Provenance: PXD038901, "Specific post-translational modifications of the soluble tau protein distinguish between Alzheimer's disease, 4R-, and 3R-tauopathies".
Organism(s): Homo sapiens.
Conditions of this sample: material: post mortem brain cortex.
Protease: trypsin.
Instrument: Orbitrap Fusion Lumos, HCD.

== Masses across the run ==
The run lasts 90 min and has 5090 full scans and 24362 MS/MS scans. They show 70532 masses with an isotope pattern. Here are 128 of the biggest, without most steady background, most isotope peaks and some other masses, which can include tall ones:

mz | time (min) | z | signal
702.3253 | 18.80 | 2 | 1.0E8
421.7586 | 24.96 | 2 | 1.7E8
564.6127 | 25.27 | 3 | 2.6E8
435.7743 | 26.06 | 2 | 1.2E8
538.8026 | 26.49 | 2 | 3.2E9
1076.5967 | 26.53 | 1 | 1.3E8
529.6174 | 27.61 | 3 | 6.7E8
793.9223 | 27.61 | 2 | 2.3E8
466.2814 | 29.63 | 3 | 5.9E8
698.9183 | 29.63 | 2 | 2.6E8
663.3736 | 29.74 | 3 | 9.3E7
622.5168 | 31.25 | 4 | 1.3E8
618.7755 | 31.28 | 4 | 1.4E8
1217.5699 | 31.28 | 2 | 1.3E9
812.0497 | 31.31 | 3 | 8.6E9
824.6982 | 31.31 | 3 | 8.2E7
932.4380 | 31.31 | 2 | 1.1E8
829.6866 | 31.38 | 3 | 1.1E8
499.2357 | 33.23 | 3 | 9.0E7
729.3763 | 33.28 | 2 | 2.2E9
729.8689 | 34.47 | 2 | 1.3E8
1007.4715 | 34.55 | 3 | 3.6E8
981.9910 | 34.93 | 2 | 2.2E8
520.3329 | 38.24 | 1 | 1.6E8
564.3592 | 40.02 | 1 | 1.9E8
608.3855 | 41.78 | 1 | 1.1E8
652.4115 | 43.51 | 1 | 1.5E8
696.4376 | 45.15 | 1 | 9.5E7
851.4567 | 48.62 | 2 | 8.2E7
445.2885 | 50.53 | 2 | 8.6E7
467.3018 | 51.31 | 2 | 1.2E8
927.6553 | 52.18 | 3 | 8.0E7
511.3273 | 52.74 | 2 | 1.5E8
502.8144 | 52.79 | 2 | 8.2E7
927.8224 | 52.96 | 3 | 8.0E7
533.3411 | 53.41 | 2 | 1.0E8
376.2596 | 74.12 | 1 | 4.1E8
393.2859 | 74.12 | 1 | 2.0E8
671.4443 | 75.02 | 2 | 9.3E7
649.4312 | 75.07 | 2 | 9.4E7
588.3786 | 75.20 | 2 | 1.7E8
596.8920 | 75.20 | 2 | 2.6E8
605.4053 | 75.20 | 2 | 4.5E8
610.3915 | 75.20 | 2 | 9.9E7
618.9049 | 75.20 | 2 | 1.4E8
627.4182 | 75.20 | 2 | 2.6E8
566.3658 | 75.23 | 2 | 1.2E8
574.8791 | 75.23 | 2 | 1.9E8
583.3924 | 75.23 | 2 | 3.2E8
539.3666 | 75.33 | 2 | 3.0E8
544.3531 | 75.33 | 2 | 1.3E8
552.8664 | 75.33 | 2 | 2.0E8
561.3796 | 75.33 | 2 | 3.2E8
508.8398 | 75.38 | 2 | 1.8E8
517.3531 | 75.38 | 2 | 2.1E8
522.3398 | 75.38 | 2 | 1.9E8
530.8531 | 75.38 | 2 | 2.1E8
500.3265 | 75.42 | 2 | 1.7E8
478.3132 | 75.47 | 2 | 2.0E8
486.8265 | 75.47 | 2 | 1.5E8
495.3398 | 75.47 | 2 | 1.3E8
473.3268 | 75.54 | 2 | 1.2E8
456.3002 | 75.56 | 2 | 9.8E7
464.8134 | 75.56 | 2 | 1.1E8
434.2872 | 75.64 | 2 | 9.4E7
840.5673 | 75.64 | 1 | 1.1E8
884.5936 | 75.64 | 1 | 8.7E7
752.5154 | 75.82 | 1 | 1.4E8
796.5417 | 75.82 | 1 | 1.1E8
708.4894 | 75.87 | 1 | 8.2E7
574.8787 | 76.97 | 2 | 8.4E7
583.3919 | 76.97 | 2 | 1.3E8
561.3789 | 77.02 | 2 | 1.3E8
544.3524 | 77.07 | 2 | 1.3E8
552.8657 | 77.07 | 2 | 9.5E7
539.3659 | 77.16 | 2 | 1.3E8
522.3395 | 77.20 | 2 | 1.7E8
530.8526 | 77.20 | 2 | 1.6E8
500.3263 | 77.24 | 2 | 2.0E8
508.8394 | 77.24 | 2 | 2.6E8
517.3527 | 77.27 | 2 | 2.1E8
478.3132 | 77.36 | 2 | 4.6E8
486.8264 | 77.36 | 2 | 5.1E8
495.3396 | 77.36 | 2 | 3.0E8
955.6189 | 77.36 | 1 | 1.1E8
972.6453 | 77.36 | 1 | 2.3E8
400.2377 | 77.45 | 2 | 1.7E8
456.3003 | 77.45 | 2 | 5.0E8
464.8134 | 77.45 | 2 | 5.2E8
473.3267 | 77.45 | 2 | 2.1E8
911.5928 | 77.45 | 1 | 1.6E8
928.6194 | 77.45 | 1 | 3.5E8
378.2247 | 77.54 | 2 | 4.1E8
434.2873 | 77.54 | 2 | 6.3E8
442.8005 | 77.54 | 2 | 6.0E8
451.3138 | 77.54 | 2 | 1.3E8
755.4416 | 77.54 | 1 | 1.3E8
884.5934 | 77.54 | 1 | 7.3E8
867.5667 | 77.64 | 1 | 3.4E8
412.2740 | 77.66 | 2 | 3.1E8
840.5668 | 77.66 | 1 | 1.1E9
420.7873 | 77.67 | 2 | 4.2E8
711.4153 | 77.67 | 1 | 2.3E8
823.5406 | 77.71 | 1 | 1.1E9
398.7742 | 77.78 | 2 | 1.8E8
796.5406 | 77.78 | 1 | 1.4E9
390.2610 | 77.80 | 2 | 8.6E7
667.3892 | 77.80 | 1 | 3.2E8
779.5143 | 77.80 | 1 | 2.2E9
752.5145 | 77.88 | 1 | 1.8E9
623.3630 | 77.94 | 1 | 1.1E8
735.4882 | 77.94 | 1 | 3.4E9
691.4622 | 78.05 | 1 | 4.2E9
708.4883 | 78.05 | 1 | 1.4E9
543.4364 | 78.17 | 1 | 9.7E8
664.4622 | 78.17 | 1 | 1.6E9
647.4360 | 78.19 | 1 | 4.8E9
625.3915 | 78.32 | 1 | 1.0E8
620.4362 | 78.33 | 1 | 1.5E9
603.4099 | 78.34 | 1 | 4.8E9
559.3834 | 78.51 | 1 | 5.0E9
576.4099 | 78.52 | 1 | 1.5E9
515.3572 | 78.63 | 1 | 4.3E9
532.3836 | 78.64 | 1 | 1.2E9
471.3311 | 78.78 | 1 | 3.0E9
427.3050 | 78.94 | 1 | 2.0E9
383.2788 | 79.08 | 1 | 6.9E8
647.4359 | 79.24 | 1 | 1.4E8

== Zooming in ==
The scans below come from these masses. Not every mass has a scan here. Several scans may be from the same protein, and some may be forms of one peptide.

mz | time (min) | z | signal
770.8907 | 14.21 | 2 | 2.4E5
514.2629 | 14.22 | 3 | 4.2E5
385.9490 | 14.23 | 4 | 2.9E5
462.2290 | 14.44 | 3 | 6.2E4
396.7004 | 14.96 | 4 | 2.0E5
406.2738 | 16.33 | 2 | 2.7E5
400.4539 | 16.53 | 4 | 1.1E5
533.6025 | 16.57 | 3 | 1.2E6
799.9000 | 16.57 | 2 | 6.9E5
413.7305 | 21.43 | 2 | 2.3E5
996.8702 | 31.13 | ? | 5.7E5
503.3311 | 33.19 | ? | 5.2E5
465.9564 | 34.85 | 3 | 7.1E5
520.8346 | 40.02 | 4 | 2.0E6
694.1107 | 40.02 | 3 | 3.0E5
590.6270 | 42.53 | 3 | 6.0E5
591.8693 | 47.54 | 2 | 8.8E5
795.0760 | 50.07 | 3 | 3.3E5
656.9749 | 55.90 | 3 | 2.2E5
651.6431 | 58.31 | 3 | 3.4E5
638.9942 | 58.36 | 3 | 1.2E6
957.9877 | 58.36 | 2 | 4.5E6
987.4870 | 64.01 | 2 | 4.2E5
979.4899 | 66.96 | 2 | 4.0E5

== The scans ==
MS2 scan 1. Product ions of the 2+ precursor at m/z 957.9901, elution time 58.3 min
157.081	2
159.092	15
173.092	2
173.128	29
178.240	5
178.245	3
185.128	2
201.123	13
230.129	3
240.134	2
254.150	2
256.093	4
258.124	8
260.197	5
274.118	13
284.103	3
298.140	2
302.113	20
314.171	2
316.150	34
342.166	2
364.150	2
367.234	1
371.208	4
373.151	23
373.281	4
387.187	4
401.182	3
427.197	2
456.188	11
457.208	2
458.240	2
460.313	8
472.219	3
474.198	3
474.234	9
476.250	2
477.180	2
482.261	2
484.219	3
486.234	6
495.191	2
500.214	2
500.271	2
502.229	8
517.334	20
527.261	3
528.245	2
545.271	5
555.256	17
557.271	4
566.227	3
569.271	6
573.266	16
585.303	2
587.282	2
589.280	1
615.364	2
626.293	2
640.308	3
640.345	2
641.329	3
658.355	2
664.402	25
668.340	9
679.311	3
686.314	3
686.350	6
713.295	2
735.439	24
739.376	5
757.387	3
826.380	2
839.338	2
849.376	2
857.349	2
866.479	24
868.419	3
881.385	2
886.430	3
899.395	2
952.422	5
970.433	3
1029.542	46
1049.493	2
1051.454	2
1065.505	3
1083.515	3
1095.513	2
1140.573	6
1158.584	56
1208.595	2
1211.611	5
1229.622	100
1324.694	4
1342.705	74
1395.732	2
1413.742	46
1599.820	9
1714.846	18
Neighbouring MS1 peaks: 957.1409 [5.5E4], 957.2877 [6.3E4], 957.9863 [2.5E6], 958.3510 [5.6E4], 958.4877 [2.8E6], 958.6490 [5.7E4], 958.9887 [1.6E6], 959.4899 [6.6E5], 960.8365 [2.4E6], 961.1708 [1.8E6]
Ions assigned:
260.197 y2 +LK
373.281 y3 +L
460.313 y4 +S
517.334 y5 +G
664.402 y6 +F
735.439 y7 +A
866.479 y8 +M
1029.542 y9 +Y
1158.584 y10 +E
1229.622 y11 +A
1342.705 y12 +L
1413.742 y13 +A
1599.820 y14 +W
1714.846 y15 +D
201.123 b2 +TV
316.150 b3 +D
502.229 b4 +W
573.266 b5 +A
686.350 b6 +L
757.387 b7 +A
886.430 b8 +E
1049.493 b9 +Y
1140.573 y10-H2O
1211.611 y11-H2O
1324.694 y12-H2O
1395.732 y13-H2O
298.140 b3-H2O
484.219 b4-H2O
555.256 b5-H2O
668.340 b6-H2O
739.376 b7-H2O
868.419 b8-H2O
173.128 a2
474.234 a4
545.271 a5
658.355 a6
185.128 internal AL
230.129 internal WA-CO
258.124 internal WA
274.118 internal DW-CO
302.113 internal DW
314.171 internal LAE
364.150 internal AEY
371.208 internal WAL
373.151 internal DWA
401.182 internal VDW
472.219 internal VDWA
486.234 internal DWAL
495.191 internal AEYM
159.092 immonium W
Proposed peptide: TVDWALAEYMAFGSLLK
Reliability: 99%
Next best: none
Source protein: 2-oxoglutarate dehydrogenase-like, mitochondrial (OGDHL, Q9ULD0) (or a close relative)

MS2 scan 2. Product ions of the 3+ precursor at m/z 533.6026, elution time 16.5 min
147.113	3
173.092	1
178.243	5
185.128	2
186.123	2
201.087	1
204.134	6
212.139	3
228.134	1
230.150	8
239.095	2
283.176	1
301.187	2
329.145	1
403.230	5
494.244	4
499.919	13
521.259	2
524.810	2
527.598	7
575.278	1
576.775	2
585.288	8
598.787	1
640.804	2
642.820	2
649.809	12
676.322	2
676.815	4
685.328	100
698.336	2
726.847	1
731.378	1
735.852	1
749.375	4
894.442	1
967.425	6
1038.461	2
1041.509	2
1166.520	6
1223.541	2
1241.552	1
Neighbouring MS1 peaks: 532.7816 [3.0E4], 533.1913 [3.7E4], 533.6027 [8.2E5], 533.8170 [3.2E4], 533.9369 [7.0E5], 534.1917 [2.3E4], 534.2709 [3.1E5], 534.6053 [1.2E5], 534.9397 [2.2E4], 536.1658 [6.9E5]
Ions assigned:
147.113 y1 +K
204.134 y2 +G
403.230 y4 +AQ
575.278 y6 +GD
731.378 y7 +R
894.442 y8 +Y
1041.509 y9 +F
521.259 y9^2
585.288 y10^2 +Q
649.809 y11^2 +E
685.328 y12^2 +A
749.375 y13^2 +K
499.919 y13^3
230.150 b2 +TK
301.187 b3 +A
598.787 b10^2
698.336 b12^2 +AQ
726.847 b13^2 +G
186.123 y2-H2O
576.775 y10-NH3^2
640.804 y11-H2O^2
676.322 y12-H2O^2
676.815 y12-NH3^2
212.139 b2-H2O
283.176 b3-H2O
527.598 parent-H2O^3
173.092 internal AE-CO
201.087 internal AE
329.145 internal AEQ
Proposed peptide: TKAEQFYRGDAQGK
Reliability: 99%
Next best: none
Source protein: 2-oxoglutarate dehydrogenase-like, mitochondrial (OGDHL, Q9ULD0)

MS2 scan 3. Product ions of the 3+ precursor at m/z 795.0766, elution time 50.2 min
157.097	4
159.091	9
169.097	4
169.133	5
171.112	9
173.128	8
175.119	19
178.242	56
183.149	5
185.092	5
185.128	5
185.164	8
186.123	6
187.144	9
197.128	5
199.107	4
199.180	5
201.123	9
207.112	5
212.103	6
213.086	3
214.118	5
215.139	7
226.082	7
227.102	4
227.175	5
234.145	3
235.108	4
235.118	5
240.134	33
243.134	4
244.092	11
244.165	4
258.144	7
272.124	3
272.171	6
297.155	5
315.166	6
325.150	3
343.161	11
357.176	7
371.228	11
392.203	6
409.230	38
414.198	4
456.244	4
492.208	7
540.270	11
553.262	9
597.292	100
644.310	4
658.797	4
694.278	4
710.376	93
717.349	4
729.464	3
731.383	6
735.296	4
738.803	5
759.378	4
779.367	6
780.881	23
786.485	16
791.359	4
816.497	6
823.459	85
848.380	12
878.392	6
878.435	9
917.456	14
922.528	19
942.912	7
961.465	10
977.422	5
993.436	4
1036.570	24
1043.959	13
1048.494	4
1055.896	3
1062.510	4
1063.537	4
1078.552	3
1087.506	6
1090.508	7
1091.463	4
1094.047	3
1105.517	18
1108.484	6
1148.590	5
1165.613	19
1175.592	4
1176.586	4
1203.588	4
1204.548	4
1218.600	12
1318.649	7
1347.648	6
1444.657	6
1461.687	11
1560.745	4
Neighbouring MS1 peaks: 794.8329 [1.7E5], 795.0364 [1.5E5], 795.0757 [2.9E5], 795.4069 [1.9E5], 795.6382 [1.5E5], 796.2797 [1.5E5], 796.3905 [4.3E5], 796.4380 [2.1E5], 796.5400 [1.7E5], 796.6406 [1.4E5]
Ions assigned:
175.119 y1 +R
409.230 y3 +PH
540.270 y4 +M
597.292 y5 +G
710.376 y6 +L
823.459 y7 +I
922.528 y8 +V
1036.570 y9 +N
1165.613 y10 +E
1063.537 y19^2
258.144 b2 +(carb)-TI
371.228 b3 +I
917.456 b8
1048.494 b9 +M
1105.517 b10 +G
553.262 b10^2
1218.600 b11 +I
1347.648 b12 +E
1461.687 b13 +N
1560.745 b14 +V
780.881 b14^2
392.203 y3-NH3
1148.590 y10-NH3
240.134 b2-H2O
1087.506 b10-H2O
1444.657 b13-NH3
171.112 internal GI
186.123 internal NV-CO
199.180 internal II-CO
214.118 internal NV
215.139 internal IE-CO
226.082 internal EN-H2O
227.175 internal II
235.118 internal PH
243.134 internal IE
244.092 internal EN
325.150 internal ENV-H2O
343.161 internal ENV
357.176 internal IEN
414.198 internal GIEN
456.244 internal IENV
Proposed peptide: (carb)-TIIDKSSEMGIENVILGMPHR
Reliability: 85%
Next best: none
Source protein: 2-oxoglutarate dehydrogenase-like, mitochondrial (OGDHL, Q9ULD0)

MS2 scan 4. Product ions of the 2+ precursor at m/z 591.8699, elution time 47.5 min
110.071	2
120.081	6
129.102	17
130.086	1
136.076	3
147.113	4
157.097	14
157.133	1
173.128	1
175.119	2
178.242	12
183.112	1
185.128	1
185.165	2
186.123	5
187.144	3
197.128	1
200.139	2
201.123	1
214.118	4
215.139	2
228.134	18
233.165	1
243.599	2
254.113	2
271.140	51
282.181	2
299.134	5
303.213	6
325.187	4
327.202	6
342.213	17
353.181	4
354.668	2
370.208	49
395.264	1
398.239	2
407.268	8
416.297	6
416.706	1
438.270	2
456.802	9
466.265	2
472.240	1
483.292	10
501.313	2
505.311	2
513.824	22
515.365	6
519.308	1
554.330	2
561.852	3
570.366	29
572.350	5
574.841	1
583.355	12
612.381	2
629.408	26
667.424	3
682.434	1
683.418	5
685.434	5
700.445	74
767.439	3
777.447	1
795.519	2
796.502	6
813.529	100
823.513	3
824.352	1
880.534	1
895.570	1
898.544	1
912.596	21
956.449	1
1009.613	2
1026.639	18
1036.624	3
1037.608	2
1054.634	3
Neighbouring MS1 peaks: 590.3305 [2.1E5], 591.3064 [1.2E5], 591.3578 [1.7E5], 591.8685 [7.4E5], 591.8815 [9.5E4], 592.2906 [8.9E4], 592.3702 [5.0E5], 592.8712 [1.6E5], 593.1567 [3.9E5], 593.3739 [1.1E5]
Ions assigned:
147.113 y1 +K
303.213 y2 +R
416.297 y3 +I
515.365 y4 +V
629.408 y5 +N
700.445 y6 +A
813.529 y7 +L
407.268 y7^2
912.596 y8 +V
456.802 y8^2
1026.639 y9 +N
513.824 y9^2
157.097 b1 +(carb)-L
271.140 b2 +N
370.208 b3 +V
483.292 b4 +L
554.330 b5 +A
767.439 b7 +NV
1036.624 b9 +IR
130.086 y1-NH3
612.381 y5-NH3
683.418 y6-NH3
796.502 y7-NH3
895.570 y8-NH3
1009.613 y9-NH3
505.311 y9-NH3^2
254.113 b2-NH3
353.181 b3-NH3
466.265 b4-NH3
129.102 a1
342.213 a3
583.355 parent-NH3^2
157.133 internal LA-CO
185.128 internal LA
186.123 internal NV-CO
214.118 internal NV
327.202 internal NVL
398.239 internal NVLA
Proposed peptide: (carb)-LNVLANVIRK
Reliability: 85%
Next best: none
Source protein: 2-oxoglutarate dehydrogenase-like, mitochondrial (OGDHL, Q9ULD0) (or a close relative)

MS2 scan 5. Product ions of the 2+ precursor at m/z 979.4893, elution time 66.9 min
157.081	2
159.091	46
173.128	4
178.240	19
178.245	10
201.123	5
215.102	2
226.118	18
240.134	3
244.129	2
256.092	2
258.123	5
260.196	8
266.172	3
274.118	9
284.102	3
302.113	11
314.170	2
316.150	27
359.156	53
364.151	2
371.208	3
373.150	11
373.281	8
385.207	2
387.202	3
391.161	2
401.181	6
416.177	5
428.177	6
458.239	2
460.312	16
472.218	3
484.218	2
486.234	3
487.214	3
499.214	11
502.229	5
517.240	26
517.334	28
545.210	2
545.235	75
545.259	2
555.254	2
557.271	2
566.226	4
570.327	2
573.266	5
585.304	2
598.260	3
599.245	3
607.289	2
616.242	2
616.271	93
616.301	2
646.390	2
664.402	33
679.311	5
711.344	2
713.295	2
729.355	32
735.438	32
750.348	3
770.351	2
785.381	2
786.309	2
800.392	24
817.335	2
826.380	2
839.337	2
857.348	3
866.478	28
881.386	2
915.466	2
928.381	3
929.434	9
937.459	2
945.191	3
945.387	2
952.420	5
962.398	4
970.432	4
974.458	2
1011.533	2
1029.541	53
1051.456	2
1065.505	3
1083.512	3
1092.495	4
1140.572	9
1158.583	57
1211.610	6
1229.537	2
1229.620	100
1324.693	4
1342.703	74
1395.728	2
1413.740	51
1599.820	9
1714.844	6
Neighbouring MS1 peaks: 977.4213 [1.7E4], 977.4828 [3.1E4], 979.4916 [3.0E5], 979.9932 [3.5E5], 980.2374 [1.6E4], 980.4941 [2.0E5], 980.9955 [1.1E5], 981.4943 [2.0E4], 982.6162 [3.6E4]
Against scan 1, the neutral mass is about 43.00 Da heavier. The peaks in common include scan 1's y8, y9, y10, y11, y12, y13, y14 and y15. Shifted by that mass: scan 1's b2 to 244.129, b3 to 359.156, b4 to 545.235, b5 to 616.271, b6 to 729.355.
Ions assigned:
260.196 y2 +LK
373.281 y3 +L
460.312 y4 +S
517.334 y5 +G
664.402 y6 +F
735.438 y7 +A
866.478 y8 +M
1029.541 y9 +Y
1158.583 y10 +E
1229.620 y11 +A
1342.703 y12 +L
1413.740 y13 +A
1599.820 y14 +W
1714.844 y15 +D
244.129 b2 +(carb)-TV
359.156 b3 +D
545.235 b4 +W
616.271 b5 +A
729.355 b6 +L
800.392 b7 +A
929.434 b8 +E
1092.495 b9 +Y
646.390 y6-H2O
1011.533 y9-H2O
1140.572 y10-H2O
1211.610 y11-H2O
1324.693 y12-H2O
1395.728 y13-H2O
226.118 b2-H2O
598.260 b5-H2O
711.344 b6-H2O
517.240 a4
173.128 internal SL-CO
201.123 internal SL
215.102 internal VD
258.123 internal WA
274.118 internal DW-CO
302.113 internal DW
314.170 internal LAE
364.151 internal AEY
371.208 internal WAL
373.150 internal DWA
385.207 internal ALAE
401.181 internal VDW
472.218 internal VDWA
486.234 internal DWAL
159.091 immonium W
Proposed peptide: (carb)-TVDWALAEYMAFGSLLK
Reliability: 90%
Next best: none
Source protein: 2-oxoglutarate dehydrogenase-like, mitochondrial (OGDHL, Q9ULD0) (or a close relative)

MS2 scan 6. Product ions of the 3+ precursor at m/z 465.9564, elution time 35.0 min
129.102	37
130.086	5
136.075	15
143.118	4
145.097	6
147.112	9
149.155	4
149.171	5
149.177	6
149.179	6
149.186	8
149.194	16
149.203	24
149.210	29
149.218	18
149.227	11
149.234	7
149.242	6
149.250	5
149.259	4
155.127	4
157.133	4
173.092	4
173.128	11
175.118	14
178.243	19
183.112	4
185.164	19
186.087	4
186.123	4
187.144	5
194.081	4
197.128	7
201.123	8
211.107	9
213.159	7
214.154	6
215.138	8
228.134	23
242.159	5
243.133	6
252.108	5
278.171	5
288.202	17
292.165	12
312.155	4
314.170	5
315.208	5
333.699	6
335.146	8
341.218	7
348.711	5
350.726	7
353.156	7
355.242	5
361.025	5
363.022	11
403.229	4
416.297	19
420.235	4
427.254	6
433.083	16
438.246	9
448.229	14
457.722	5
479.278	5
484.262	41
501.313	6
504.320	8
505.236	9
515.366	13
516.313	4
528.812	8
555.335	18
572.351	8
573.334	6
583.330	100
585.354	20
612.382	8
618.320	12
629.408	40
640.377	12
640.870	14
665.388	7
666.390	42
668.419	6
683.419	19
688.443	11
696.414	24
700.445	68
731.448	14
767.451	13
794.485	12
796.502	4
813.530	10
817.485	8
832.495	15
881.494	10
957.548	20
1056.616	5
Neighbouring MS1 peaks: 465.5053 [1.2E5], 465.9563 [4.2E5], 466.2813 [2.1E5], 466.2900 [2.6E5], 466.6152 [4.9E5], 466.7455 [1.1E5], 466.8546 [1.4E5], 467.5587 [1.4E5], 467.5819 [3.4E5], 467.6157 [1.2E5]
Ions assigned:
147.112 y1 +K
416.297 y3 +IR
515.366 y4 +V
629.408 y5 +N
315.208 y5^2
700.445 y6 +A
350.726 y6^2
813.530 y7 +L
484.262 b4
583.330 b5 +V
292.165 b5^2
696.414 b6 +L
348.711 b6^2
767.451 b7 +A
881.494 b8 +N
129.102 y1-H2O
130.086 y1-NH3
612.382 y5-NH3
683.419 y6-NH3
796.502 y7-NH3
555.335 a5
668.419 a6
Proposed peptide: (carb)-GRLNVLANVIRK
Reliability: 40%
Next best: none
Source protein: 2-oxoglutarate dehydrogenase-like, mitochondrial (OGDHL, Q9ULD0) (or a close relative), if the peptide is right

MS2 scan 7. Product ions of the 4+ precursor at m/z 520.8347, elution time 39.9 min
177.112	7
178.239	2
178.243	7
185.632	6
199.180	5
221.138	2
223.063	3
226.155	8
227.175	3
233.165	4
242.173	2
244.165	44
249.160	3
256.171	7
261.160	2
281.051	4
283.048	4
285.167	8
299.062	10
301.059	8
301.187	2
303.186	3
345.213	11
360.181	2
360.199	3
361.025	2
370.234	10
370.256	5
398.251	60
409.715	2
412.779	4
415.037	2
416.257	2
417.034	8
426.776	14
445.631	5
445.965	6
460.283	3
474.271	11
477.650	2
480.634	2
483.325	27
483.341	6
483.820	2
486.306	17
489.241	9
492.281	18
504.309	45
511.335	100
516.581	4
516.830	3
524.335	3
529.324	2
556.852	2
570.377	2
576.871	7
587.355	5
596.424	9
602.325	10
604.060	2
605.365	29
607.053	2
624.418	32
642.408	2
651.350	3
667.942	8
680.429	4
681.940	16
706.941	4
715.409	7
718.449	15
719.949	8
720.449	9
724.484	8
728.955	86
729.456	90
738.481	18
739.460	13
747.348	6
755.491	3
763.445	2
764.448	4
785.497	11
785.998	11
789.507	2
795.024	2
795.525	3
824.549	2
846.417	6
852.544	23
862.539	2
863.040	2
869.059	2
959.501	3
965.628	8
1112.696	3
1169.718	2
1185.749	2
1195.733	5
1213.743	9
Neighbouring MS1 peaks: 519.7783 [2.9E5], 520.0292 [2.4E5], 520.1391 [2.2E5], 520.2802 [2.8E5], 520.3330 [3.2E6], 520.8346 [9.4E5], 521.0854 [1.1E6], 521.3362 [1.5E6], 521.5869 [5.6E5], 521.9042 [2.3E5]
Ions assigned:
244.165 y2 +PK
345.213 y3 +T
492.281 y4 +F
605.365 y5 +I
303.186 y5^2
718.449 y6 +I
680.429 y11^2
728.955 y12^2 +P
486.306 y12^3
785.497 y13^2 +L
285.167 b2 +RQ
398.251 b3 +I
511.335 b4 +L
256.171 b4^2
624.418 b5 +L
576.871 b9^2
681.940 b11^2 +PL
738.481 b12^2 +I
795.024 b13^2 +I
226.155 y2-H2O
474.271 y4-H2O
587.355 y5-H2O
719.949 y12-H2O^2
504.309 b8-NH3^2
370.256 a3
483.341 a4
596.424 a5
516.581 parent-NH3^4
199.180 internal IL-CO
227.175 internal IL
233.165 internal IF-CO
261.160 internal IF
529.324 internal PFRK
739.460 internal PFRKPL
516.830 parent-NH3^4 13C
720.449 y12-H2O^2 13C
729.456 y12^2 13C
785.998 y13^2 13C
795.525 b13^2 13C
Proposed peptide: RQILLPFRKPLIIFTPK
Reliability: 99%
Next best: none
Source protein: 2-oxoglutarate dehydrogenase-like, mitochondrial (OGDHL, Q9ULD0) (or a close relative)

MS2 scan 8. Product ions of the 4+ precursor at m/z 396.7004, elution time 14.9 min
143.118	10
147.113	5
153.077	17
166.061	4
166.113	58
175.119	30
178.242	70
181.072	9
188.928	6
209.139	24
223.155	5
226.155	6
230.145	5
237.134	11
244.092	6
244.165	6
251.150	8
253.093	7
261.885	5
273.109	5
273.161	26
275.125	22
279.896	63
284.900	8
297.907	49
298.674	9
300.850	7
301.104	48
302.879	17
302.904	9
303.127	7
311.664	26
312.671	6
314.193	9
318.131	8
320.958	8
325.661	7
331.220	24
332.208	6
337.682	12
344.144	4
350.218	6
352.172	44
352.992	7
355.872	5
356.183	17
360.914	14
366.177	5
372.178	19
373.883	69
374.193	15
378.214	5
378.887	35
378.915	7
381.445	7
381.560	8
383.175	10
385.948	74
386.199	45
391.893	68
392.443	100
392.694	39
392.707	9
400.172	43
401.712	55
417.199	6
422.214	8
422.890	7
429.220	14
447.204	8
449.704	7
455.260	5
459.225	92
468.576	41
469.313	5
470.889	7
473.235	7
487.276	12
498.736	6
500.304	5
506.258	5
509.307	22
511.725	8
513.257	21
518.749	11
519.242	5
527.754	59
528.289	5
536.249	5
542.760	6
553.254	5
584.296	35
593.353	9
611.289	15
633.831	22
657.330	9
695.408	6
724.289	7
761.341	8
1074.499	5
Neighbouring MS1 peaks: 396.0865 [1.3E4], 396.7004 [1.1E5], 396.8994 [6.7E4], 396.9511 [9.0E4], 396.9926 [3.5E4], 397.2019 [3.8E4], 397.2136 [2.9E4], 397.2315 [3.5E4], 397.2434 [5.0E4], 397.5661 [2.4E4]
Ions assigned:
175.119 y1 +R
331.220 y2 +R
166.113 y2^2
273.161 y4^2 +VD
337.682 y5^2 +E
401.712 y6^2 +Q
459.225 y7^2 +D
527.754 y8^2 +H
352.172 y8^3
584.296 y9^2 +L
633.831 y10^2 +V
422.890 y10^3
468.576 y11^3 +H
181.072 b1 +(carb)-H
318.131 b2 +H
417.199 b3 +V
314.193 y2-NH3
429.220 y3-NH3
528.289 y4-NH3
657.330 y5-NH3
392.707 y6-H2O^2
518.749 y8-H2O^2
519.242 y8-NH3^2
447.204 b7-NH3^2
511.725 b8-NH3^2
153.077 a1
392.443 parent-NH3^4
344.144 internal EVD
350.218 internal HVL
366.177 internal LHD
487.276 internal HVLH
392.694 parent-NH3^4 13C
Proposed peptide: (carb)-HHVLHDQEVDRR
Reliability: 80%
Next best: none
Source protein: 2-oxoglutarate dehydrogenase-like, mitochondrial (OGDHL, Q9ULD0), if the peptide is right

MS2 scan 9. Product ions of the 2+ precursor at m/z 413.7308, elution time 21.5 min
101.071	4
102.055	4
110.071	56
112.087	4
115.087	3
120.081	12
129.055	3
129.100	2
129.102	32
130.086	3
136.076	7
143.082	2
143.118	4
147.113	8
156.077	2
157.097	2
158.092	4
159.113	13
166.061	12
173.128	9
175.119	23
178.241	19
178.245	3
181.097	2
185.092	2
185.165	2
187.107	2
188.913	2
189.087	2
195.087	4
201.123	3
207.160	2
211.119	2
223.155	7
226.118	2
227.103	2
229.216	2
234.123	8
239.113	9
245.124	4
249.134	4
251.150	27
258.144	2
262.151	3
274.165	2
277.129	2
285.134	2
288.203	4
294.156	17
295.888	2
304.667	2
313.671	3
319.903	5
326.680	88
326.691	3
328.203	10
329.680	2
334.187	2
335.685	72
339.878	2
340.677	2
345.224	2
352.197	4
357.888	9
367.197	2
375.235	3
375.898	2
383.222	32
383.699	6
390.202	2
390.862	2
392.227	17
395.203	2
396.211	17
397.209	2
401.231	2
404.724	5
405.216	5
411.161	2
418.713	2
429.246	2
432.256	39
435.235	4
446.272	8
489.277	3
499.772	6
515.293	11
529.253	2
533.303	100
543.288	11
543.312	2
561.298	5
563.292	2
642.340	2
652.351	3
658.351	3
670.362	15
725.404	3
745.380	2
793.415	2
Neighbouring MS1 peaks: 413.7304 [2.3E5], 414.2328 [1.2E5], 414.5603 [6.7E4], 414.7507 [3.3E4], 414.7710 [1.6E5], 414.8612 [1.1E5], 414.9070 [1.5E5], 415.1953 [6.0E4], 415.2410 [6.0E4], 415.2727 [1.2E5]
Ions assigned:
175.119 y1 +R
262.151 y2 +S
375.235 y3 +L
432.256 y4 +G
533.303 y5 +T
670.362 y6 +H
335.685 y6^2
157.097 b1 +(carb)-I
294.156 b2 +H
395.203 b3 +T
158.092 y1-NH3
245.124 y2-NH3
515.293 y5-H2O
129.102 a1
404.724 parent-H2O^2
405.216 parent-NH3^2
173.128 internal LS-CO
201.123 internal LS
211.119 internal HT-CO
239.113 internal HT
258.144 internal GLS
110.071 immonium H
112.087 immonium R-NH3
Proposed peptide: (carb)-IHTGLSR
Reliability: 85%
Next best: none
Source protein: 2-oxoglutarate dehydrogenase-like, mitochondrial (OGDHL, Q9ULD0)

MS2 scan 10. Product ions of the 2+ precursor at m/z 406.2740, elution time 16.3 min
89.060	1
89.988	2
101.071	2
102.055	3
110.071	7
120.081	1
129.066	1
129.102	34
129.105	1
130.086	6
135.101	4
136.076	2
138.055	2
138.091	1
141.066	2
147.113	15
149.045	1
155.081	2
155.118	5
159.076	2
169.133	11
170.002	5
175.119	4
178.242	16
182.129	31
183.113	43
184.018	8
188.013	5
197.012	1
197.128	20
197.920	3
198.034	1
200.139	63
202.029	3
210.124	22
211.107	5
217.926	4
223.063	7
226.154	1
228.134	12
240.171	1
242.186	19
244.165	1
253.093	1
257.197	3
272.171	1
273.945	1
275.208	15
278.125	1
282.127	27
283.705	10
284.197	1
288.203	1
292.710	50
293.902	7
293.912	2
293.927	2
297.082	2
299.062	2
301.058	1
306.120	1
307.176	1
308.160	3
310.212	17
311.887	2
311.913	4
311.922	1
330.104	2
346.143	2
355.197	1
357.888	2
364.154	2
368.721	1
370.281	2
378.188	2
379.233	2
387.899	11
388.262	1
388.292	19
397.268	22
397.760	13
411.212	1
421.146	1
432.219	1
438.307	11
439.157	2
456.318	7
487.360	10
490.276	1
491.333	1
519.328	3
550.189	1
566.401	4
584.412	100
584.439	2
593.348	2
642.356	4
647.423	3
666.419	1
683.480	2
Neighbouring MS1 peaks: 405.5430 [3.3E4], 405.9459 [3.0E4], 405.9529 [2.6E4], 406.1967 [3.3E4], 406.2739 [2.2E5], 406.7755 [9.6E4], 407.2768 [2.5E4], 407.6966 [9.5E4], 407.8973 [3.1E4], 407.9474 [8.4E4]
Ions assigned:
147.113 y1 +K
275.208 y2 +K
388.292 y3 +L
487.360 y4 +V
584.412 y5 +P
292.710 y5^2
683.480 y6 +V
228.134 b2 +QV
129.102 y1-H2O
130.086 y1-NH3
257.197 y2-H2O
370.281 y3-H2O
284.197 y5-NH3^2
210.124 b2-H2O
211.107 b2-NH3
307.176 b3-H2O
308.160 b3-NH3
519.328 b5-H2O
647.423 b6-H2O
101.071 a1
200.139 a2
397.268 parent-H2O^2
397.760 parent-NH3^2
169.133 internal VP-CO
197.128 internal VP
242.186 internal LK
310.212 internal PVL
438.307 internal PVLK
Proposed peptide: QVPVLKK
Reliability: 99%
Next best: none
Source protein: 2-oxoglutarate dehydrogenase-like, mitochondrial (OGDHL, Q9ULD0)

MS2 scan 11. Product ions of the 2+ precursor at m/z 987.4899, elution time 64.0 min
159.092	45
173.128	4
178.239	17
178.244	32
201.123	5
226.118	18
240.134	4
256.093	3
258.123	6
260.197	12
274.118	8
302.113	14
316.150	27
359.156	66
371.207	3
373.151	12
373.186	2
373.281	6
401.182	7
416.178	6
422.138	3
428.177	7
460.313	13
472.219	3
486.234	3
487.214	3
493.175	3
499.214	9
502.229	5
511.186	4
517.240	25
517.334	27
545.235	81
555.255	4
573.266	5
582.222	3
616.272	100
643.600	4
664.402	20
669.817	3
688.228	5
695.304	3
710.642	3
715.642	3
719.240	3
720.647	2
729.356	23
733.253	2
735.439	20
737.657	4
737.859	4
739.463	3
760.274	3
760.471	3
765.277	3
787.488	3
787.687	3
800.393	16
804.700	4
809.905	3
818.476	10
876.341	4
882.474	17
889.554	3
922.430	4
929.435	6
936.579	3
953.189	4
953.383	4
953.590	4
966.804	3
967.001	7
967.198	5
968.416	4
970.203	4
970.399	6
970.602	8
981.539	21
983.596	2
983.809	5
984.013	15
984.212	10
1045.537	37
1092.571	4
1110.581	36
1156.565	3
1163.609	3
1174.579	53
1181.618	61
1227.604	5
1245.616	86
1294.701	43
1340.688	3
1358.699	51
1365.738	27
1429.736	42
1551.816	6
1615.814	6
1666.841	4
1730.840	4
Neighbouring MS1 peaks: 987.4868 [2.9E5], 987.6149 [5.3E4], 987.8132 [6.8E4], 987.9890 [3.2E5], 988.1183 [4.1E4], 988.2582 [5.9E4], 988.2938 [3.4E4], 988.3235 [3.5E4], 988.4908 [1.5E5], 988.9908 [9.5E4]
Relative to scan 5, the neutral mass is about 16.00 Da heavier. Recurring here: that scan's b7, b8, y2, y3, y4, y5, y6 and y7. Moved by the same mass: that scan's y8 to 882.474, y9 to 1045.537, y10 to 1174.579, y11 to 1245.616, y12 to 1358.699.
Ions assigned:
260.197 y2 +LK
373.281 y3 +L
460.313 y4 +S
517.334 y5 +G
664.402 y6 +F
735.439 y7 +A
882.474 y8 +M(ox)
1045.537 y9 +Y
1174.579 y10 +E
1245.616 y11 +A
1358.699 y12 +L
1429.736 y13 +A
1615.814 y14 +W
1730.840 y15 +D
359.156 b3 +(carb)-TVD
545.235 b4 +W
616.272 b5 +A
729.356 b6 +L
800.393 b7 +A
929.435 b8 +E
818.476 y8-CH4SO
981.539 y9-CH4SO
1110.581 y10-CH4SO
1156.565 y10-H2O
1181.618 y11-CH4SO
1227.604 y11-H2O
1294.701 y12-CH4SO
1340.688 y12-H2O
1365.738 y13-CH4SO
1551.816 y14-CH4SO
1666.841 y15-CH4SO
226.118 b2-H2O
517.240 a4
173.128 internal SL-CO
201.123 internal SL
258.123 internal WA
274.118 internal DW-CO
302.113 internal DW
371.207 internal WAL
373.151 internal DWA
401.182 internal VDW
472.219 internal VDWA
486.234 internal DWAL
511.186 internal AEYM(ox)
159.092 immonium W
Proposed peptide: (carb)-TVDWALAEYM(ox)AFGSLLK
Reliability: 90%
Next best: none
Source protein: 2-oxoglutarate dehydrogenase-like, mitochondrial (OGDHL, Q9ULD0) (or a close relative)

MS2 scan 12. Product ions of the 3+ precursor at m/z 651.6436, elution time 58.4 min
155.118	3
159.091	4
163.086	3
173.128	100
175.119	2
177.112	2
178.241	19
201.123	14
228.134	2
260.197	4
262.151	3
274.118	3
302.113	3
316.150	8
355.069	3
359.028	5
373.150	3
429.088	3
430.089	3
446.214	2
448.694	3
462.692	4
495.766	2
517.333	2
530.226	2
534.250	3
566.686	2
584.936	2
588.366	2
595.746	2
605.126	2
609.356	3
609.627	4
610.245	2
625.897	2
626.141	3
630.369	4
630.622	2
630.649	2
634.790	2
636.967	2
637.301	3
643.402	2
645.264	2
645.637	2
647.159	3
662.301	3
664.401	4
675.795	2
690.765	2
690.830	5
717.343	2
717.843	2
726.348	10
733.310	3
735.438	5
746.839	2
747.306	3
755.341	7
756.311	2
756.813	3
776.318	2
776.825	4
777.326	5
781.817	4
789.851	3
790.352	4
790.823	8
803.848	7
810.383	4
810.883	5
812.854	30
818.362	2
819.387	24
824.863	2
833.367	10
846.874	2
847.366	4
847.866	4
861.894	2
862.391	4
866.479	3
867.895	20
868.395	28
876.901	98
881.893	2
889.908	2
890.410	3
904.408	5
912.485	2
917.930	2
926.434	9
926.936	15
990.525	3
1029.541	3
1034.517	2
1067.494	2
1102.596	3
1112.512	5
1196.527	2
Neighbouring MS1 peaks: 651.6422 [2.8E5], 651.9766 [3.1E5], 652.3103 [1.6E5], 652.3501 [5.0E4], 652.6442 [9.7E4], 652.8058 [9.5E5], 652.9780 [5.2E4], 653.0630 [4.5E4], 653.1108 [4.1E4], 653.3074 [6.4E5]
Against scan 1, the neutral mass is about 37.94 Da heavier. Recurring here: that scan's b2, b3, y2, y5, y6, y7, y8 and y9. Moved by the same mass: scan 1's y10 to 1196.527.
Ions assigned:
260.197 y2 +LK
517.333 y5 +GSL
664.401 y6 +F
735.438 y7 +A
866.479 y8 +M
1029.541 y9 +Y
1196.527 y10 +E(ca)
690.830 y12^2 +LA
726.348 y13^2 +A
819.387 y14^2 +W
876.901 y15^2 +D
584.936 y15^3
926.434 y16^2 +V
201.123 b2 +TV
316.150 b3 +D
717.343 y13-H2O^2
810.383 y14-H2O^2
867.895 y15-H2O^2
868.395 y15-NH3^2
173.128 a2
645.637 parent-H2O^3
274.118 internal DW-CO
302.113 internal DW
373.150 internal DWA
159.091 immonium W
717.843 y13-H2O^2 13C
810.883 y14-H2O^2 13C
926.936 y16^2 13C
Proposed peptide: TVDWALAEYMAFGSLLK with a calcium ion in place of two protons (+37.947 Da) (unlocalised)
Reliability: 90%
Next best: none
Source protein: 2-oxoglutarate dehydrogenase-like, mitochondrial (OGDHL, Q9ULD0) (or a close relative)

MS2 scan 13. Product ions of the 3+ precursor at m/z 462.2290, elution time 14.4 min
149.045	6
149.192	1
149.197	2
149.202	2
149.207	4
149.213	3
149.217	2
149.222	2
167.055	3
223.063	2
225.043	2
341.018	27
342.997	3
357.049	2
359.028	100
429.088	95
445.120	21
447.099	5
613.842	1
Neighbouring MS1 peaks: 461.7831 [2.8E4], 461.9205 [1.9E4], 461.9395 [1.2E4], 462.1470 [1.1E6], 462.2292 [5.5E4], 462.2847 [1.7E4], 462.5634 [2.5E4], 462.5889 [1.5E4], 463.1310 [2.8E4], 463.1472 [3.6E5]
Ions assigned: -
Proposed peptide: HHVLHDQEVDR
Reliability: 60%
Next best: none
Source protein: 2-oxoglutarate dehydrogenase-like, mitochondrial (OGDHL, Q9ULD0), if the peptide is right

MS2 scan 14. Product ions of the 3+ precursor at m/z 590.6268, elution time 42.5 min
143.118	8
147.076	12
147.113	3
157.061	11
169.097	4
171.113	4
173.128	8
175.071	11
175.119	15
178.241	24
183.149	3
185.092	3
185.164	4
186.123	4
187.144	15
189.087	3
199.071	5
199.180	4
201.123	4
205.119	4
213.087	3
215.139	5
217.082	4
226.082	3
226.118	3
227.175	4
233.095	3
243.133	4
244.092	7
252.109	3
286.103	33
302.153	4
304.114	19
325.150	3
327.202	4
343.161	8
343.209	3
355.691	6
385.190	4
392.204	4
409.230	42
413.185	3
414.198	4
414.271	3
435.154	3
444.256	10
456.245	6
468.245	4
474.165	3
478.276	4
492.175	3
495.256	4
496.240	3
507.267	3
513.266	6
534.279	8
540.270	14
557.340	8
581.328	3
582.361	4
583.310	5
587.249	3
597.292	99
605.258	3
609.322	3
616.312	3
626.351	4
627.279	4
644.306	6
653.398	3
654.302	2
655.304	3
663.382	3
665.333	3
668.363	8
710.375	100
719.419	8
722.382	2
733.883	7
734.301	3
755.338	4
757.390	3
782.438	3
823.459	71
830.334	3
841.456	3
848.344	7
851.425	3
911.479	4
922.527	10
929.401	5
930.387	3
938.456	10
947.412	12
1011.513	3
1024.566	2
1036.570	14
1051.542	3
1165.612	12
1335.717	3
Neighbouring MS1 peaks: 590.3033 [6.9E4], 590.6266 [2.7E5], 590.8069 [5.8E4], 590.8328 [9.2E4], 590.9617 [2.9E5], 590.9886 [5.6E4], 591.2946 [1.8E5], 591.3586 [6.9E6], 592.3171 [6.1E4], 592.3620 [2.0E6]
Relative to scan 3, the neutral mass is about 613.35 Da lighter. Recurring here: scan 3's y3, y4, y5, y6, y7, y8, y9 and y10. Shifted by that mass: scan 3's b8 to 304.114 (b3 here), b9 to 435.154 (b4 here), b10 to 492.175 (b5 here), b11 to 605.258 (b6 here), b12 to 734.301 (b7 here).
Ions assigned:
175.119 y1 +R
409.230 y3 +PH
205.119 y3^2
540.270 y4 +M
597.292 y5 +G
710.375 y6 +L
355.691 y6^2
823.459 y7 +I
922.527 y8 +V
1036.570 y9 +N
1165.612 y10 +E
583.310 y10^2
1335.717 y12 +GI
668.363 y12^2
733.883 y13^2 +M
175.071 b2 +SS
304.114 b3 +E
435.154 b4 +M
492.175 b5 +G
605.258 b6 +I
734.301 b7 +E
848.344 b8 +N
947.412 b9 +V
392.204 y3-NH3
157.061 b2-H2O
286.103 b3-H2O
474.165 b5-H2O
587.249 b6-H2O
830.334 b8-H2O
929.401 b9-H2O
930.387 b9-NH3
147.076 a2
143.118 internal GI-CO
171.113 internal GI
189.087 internal SE-CO
199.071 internal SE-H2O
199.180 internal IL-CO
215.139 internal IE-CO
217.082 internal SE
226.082 internal EN-H2O
227.175 internal IL
243.133 internal IE
244.092 internal EN
302.153 internal MGI
325.150 internal ENV-H2O
327.202 internal NVI
343.161 internal ENV
414.198 internal GIEN
456.245 internal IENV
Proposed peptide: SSEMGIENVILGMPHR
Reliability: 99%
Next best: none
Source protein: 2-oxoglutarate dehydrogenase-like, mitochondrial (OGDHL, Q9ULD0)

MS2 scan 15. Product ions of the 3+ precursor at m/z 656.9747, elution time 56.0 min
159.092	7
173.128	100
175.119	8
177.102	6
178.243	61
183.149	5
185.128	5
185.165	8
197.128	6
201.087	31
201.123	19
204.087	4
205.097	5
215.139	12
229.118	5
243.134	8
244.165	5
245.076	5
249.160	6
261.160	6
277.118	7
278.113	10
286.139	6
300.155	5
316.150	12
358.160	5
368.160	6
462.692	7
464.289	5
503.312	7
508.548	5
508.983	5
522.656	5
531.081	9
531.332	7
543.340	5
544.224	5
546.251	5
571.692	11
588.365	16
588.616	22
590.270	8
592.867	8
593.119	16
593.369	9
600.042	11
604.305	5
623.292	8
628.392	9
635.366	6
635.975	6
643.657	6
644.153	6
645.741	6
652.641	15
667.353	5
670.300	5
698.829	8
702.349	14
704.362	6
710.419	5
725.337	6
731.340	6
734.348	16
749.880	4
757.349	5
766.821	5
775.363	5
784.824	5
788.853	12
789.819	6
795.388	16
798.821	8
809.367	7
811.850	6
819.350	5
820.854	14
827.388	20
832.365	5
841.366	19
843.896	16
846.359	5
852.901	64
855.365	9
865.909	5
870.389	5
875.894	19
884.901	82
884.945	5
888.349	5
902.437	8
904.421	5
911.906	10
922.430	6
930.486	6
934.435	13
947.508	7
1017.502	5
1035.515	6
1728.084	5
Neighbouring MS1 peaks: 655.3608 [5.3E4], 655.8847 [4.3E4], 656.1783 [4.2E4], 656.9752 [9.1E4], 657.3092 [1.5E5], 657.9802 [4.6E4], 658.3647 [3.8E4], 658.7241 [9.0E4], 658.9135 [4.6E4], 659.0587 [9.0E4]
Ions assigned: -
Proposed peptide: unknown

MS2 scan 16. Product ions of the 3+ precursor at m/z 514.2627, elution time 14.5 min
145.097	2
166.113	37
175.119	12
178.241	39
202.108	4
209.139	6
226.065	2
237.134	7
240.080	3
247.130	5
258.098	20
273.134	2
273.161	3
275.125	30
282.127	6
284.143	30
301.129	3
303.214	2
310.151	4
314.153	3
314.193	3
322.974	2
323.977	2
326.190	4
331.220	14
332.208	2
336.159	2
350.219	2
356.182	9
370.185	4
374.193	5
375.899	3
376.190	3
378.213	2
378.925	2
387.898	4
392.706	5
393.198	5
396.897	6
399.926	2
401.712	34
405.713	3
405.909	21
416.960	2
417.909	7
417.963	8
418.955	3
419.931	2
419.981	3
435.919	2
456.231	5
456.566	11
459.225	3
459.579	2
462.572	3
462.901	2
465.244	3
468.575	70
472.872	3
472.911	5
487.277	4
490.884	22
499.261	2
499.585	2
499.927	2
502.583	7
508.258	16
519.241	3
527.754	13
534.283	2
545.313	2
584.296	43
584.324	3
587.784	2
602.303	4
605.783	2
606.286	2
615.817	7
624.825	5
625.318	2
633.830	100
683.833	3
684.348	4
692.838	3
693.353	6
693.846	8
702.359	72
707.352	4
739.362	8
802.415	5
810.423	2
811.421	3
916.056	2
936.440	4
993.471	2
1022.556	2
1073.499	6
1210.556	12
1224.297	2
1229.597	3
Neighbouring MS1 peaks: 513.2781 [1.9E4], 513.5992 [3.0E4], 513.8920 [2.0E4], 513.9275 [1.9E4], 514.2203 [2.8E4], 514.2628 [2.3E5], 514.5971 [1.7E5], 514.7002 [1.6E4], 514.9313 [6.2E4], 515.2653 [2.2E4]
Ions assigned:
175.119 y1 +R
331.220 y2 +R
166.113 y2^2
545.313 y4 +VD
273.161 y4^2
802.415 y6 +QE
401.712 y6^2
459.225 y7^2 +D
527.754 y8^2 +H
584.296 y9^2 +L
633.830 y10^2 +V
702.359 y11^2 +H
468.575 y11^3
275.125 b2 +HH
374.193 b3 +V
487.277 b4 +L
739.362 b6 +HD
370.185 b6^2
1210.556 b10
605.783 b10^2
683.833 b11^2 +R
314.193 y2-NH3
392.706 y6-H2O^2
393.198 y6-NH3^2
519.241 y8-NH3^2
624.825 y10-H2O^2
625.318 y10-NH3^2
693.353 y11-H2O^2
693.846 y11-NH3^2
356.182 b3-H2O
247.130 a2
508.258 parent-H2O^3
209.139 internal HV-CO
237.134 internal HV
350.219 internal HVL
465.244 internal VLHD
606.286 b10^2 13C
Proposed peptide: HHVLHDQEVDRR
Reliability: 99%
Next best: none
Source protein: 2-oxoglutarate dehydrogenase-like, mitochondrial (OGDHL, Q9ULD0)

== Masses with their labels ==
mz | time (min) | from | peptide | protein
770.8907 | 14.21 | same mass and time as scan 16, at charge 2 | HHVLHDQEVDRR | OGDHL
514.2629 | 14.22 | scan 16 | HHVLHDQEVDRR | OGDHL
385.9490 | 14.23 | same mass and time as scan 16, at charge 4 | HHVLHDQEVDRR | OGDHL
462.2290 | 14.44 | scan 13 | HHVLHDQEVDR (uncertain) | OGDHL, if the peptide is right
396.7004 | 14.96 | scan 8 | (carb)-HHVLHDQEVDRR (uncertain) | OGDHL, if the peptide is right
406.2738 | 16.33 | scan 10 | QVPVLKK | OGDHL
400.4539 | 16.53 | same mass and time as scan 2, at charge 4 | TKAEQFYRGDAQGK | OGDHL
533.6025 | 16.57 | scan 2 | TKAEQFYRGDAQGK | OGDHL
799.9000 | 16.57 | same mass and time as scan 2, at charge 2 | TKAEQFYRGDAQGK | OGDHL
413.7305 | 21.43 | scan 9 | (carb)-IHTGLSR | OGDHL
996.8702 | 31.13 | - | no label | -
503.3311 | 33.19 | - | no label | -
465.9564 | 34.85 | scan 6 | (carb)-GRLNVLANVIRK (only a guess) | OGDHL (or a close relative), if the peptide is right
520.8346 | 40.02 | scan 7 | RQILLPFRKPLIIFTPK | OGDHL (or a close relative)
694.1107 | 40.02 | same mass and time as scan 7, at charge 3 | RQILLPFRKPLIIFTPK | OGDHL (or a close relative)
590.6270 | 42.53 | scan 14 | SSEMGIENVILGMPHR | OGDHL
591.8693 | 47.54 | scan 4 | (carb)-LNVLANVIRK | OGDHL (or a close relative)
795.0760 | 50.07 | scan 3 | (carb)-TIIDKSSEMGIENVILGMPHR | OGDHL
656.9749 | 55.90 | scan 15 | no label | -
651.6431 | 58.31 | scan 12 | TVDWALAEYMAFGSLLK with a calcium ion in place of two protons (+37.947 Da); the site is not settled | OGDHL (or a close relative)
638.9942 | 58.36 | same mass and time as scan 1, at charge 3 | TVDWALAEYMAFGSLLK | OGDHL (or a close relative)
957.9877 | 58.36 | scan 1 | TVDWALAEYMAFGSLLK | OGDHL (or a close relative)
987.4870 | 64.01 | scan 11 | (carb)-TVDWALAEYM(ox)AFGSLLK | OGDHL (or a close relative)
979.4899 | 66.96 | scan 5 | (carb)-TVDWALAEYMAFGSLLK | OGDHL (or a close relative)

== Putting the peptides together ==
- Scans 1, 2, 3, 4, 5, 7, 9, 10, 11, 12, 14 and 16: 9 peptides of 2-oxoglutarate dehydrogenase-like, mitochondrial (OGDHL, Q9ULD0). These scans cover residues 279-299, 302-311, 375-388, 520-526, 618-624, 637-653, 674-685 and 830-846 of its 1010 residues. 3 of the peptides could also come from a close relative. Scans 6, 8 and 13 may belong here too.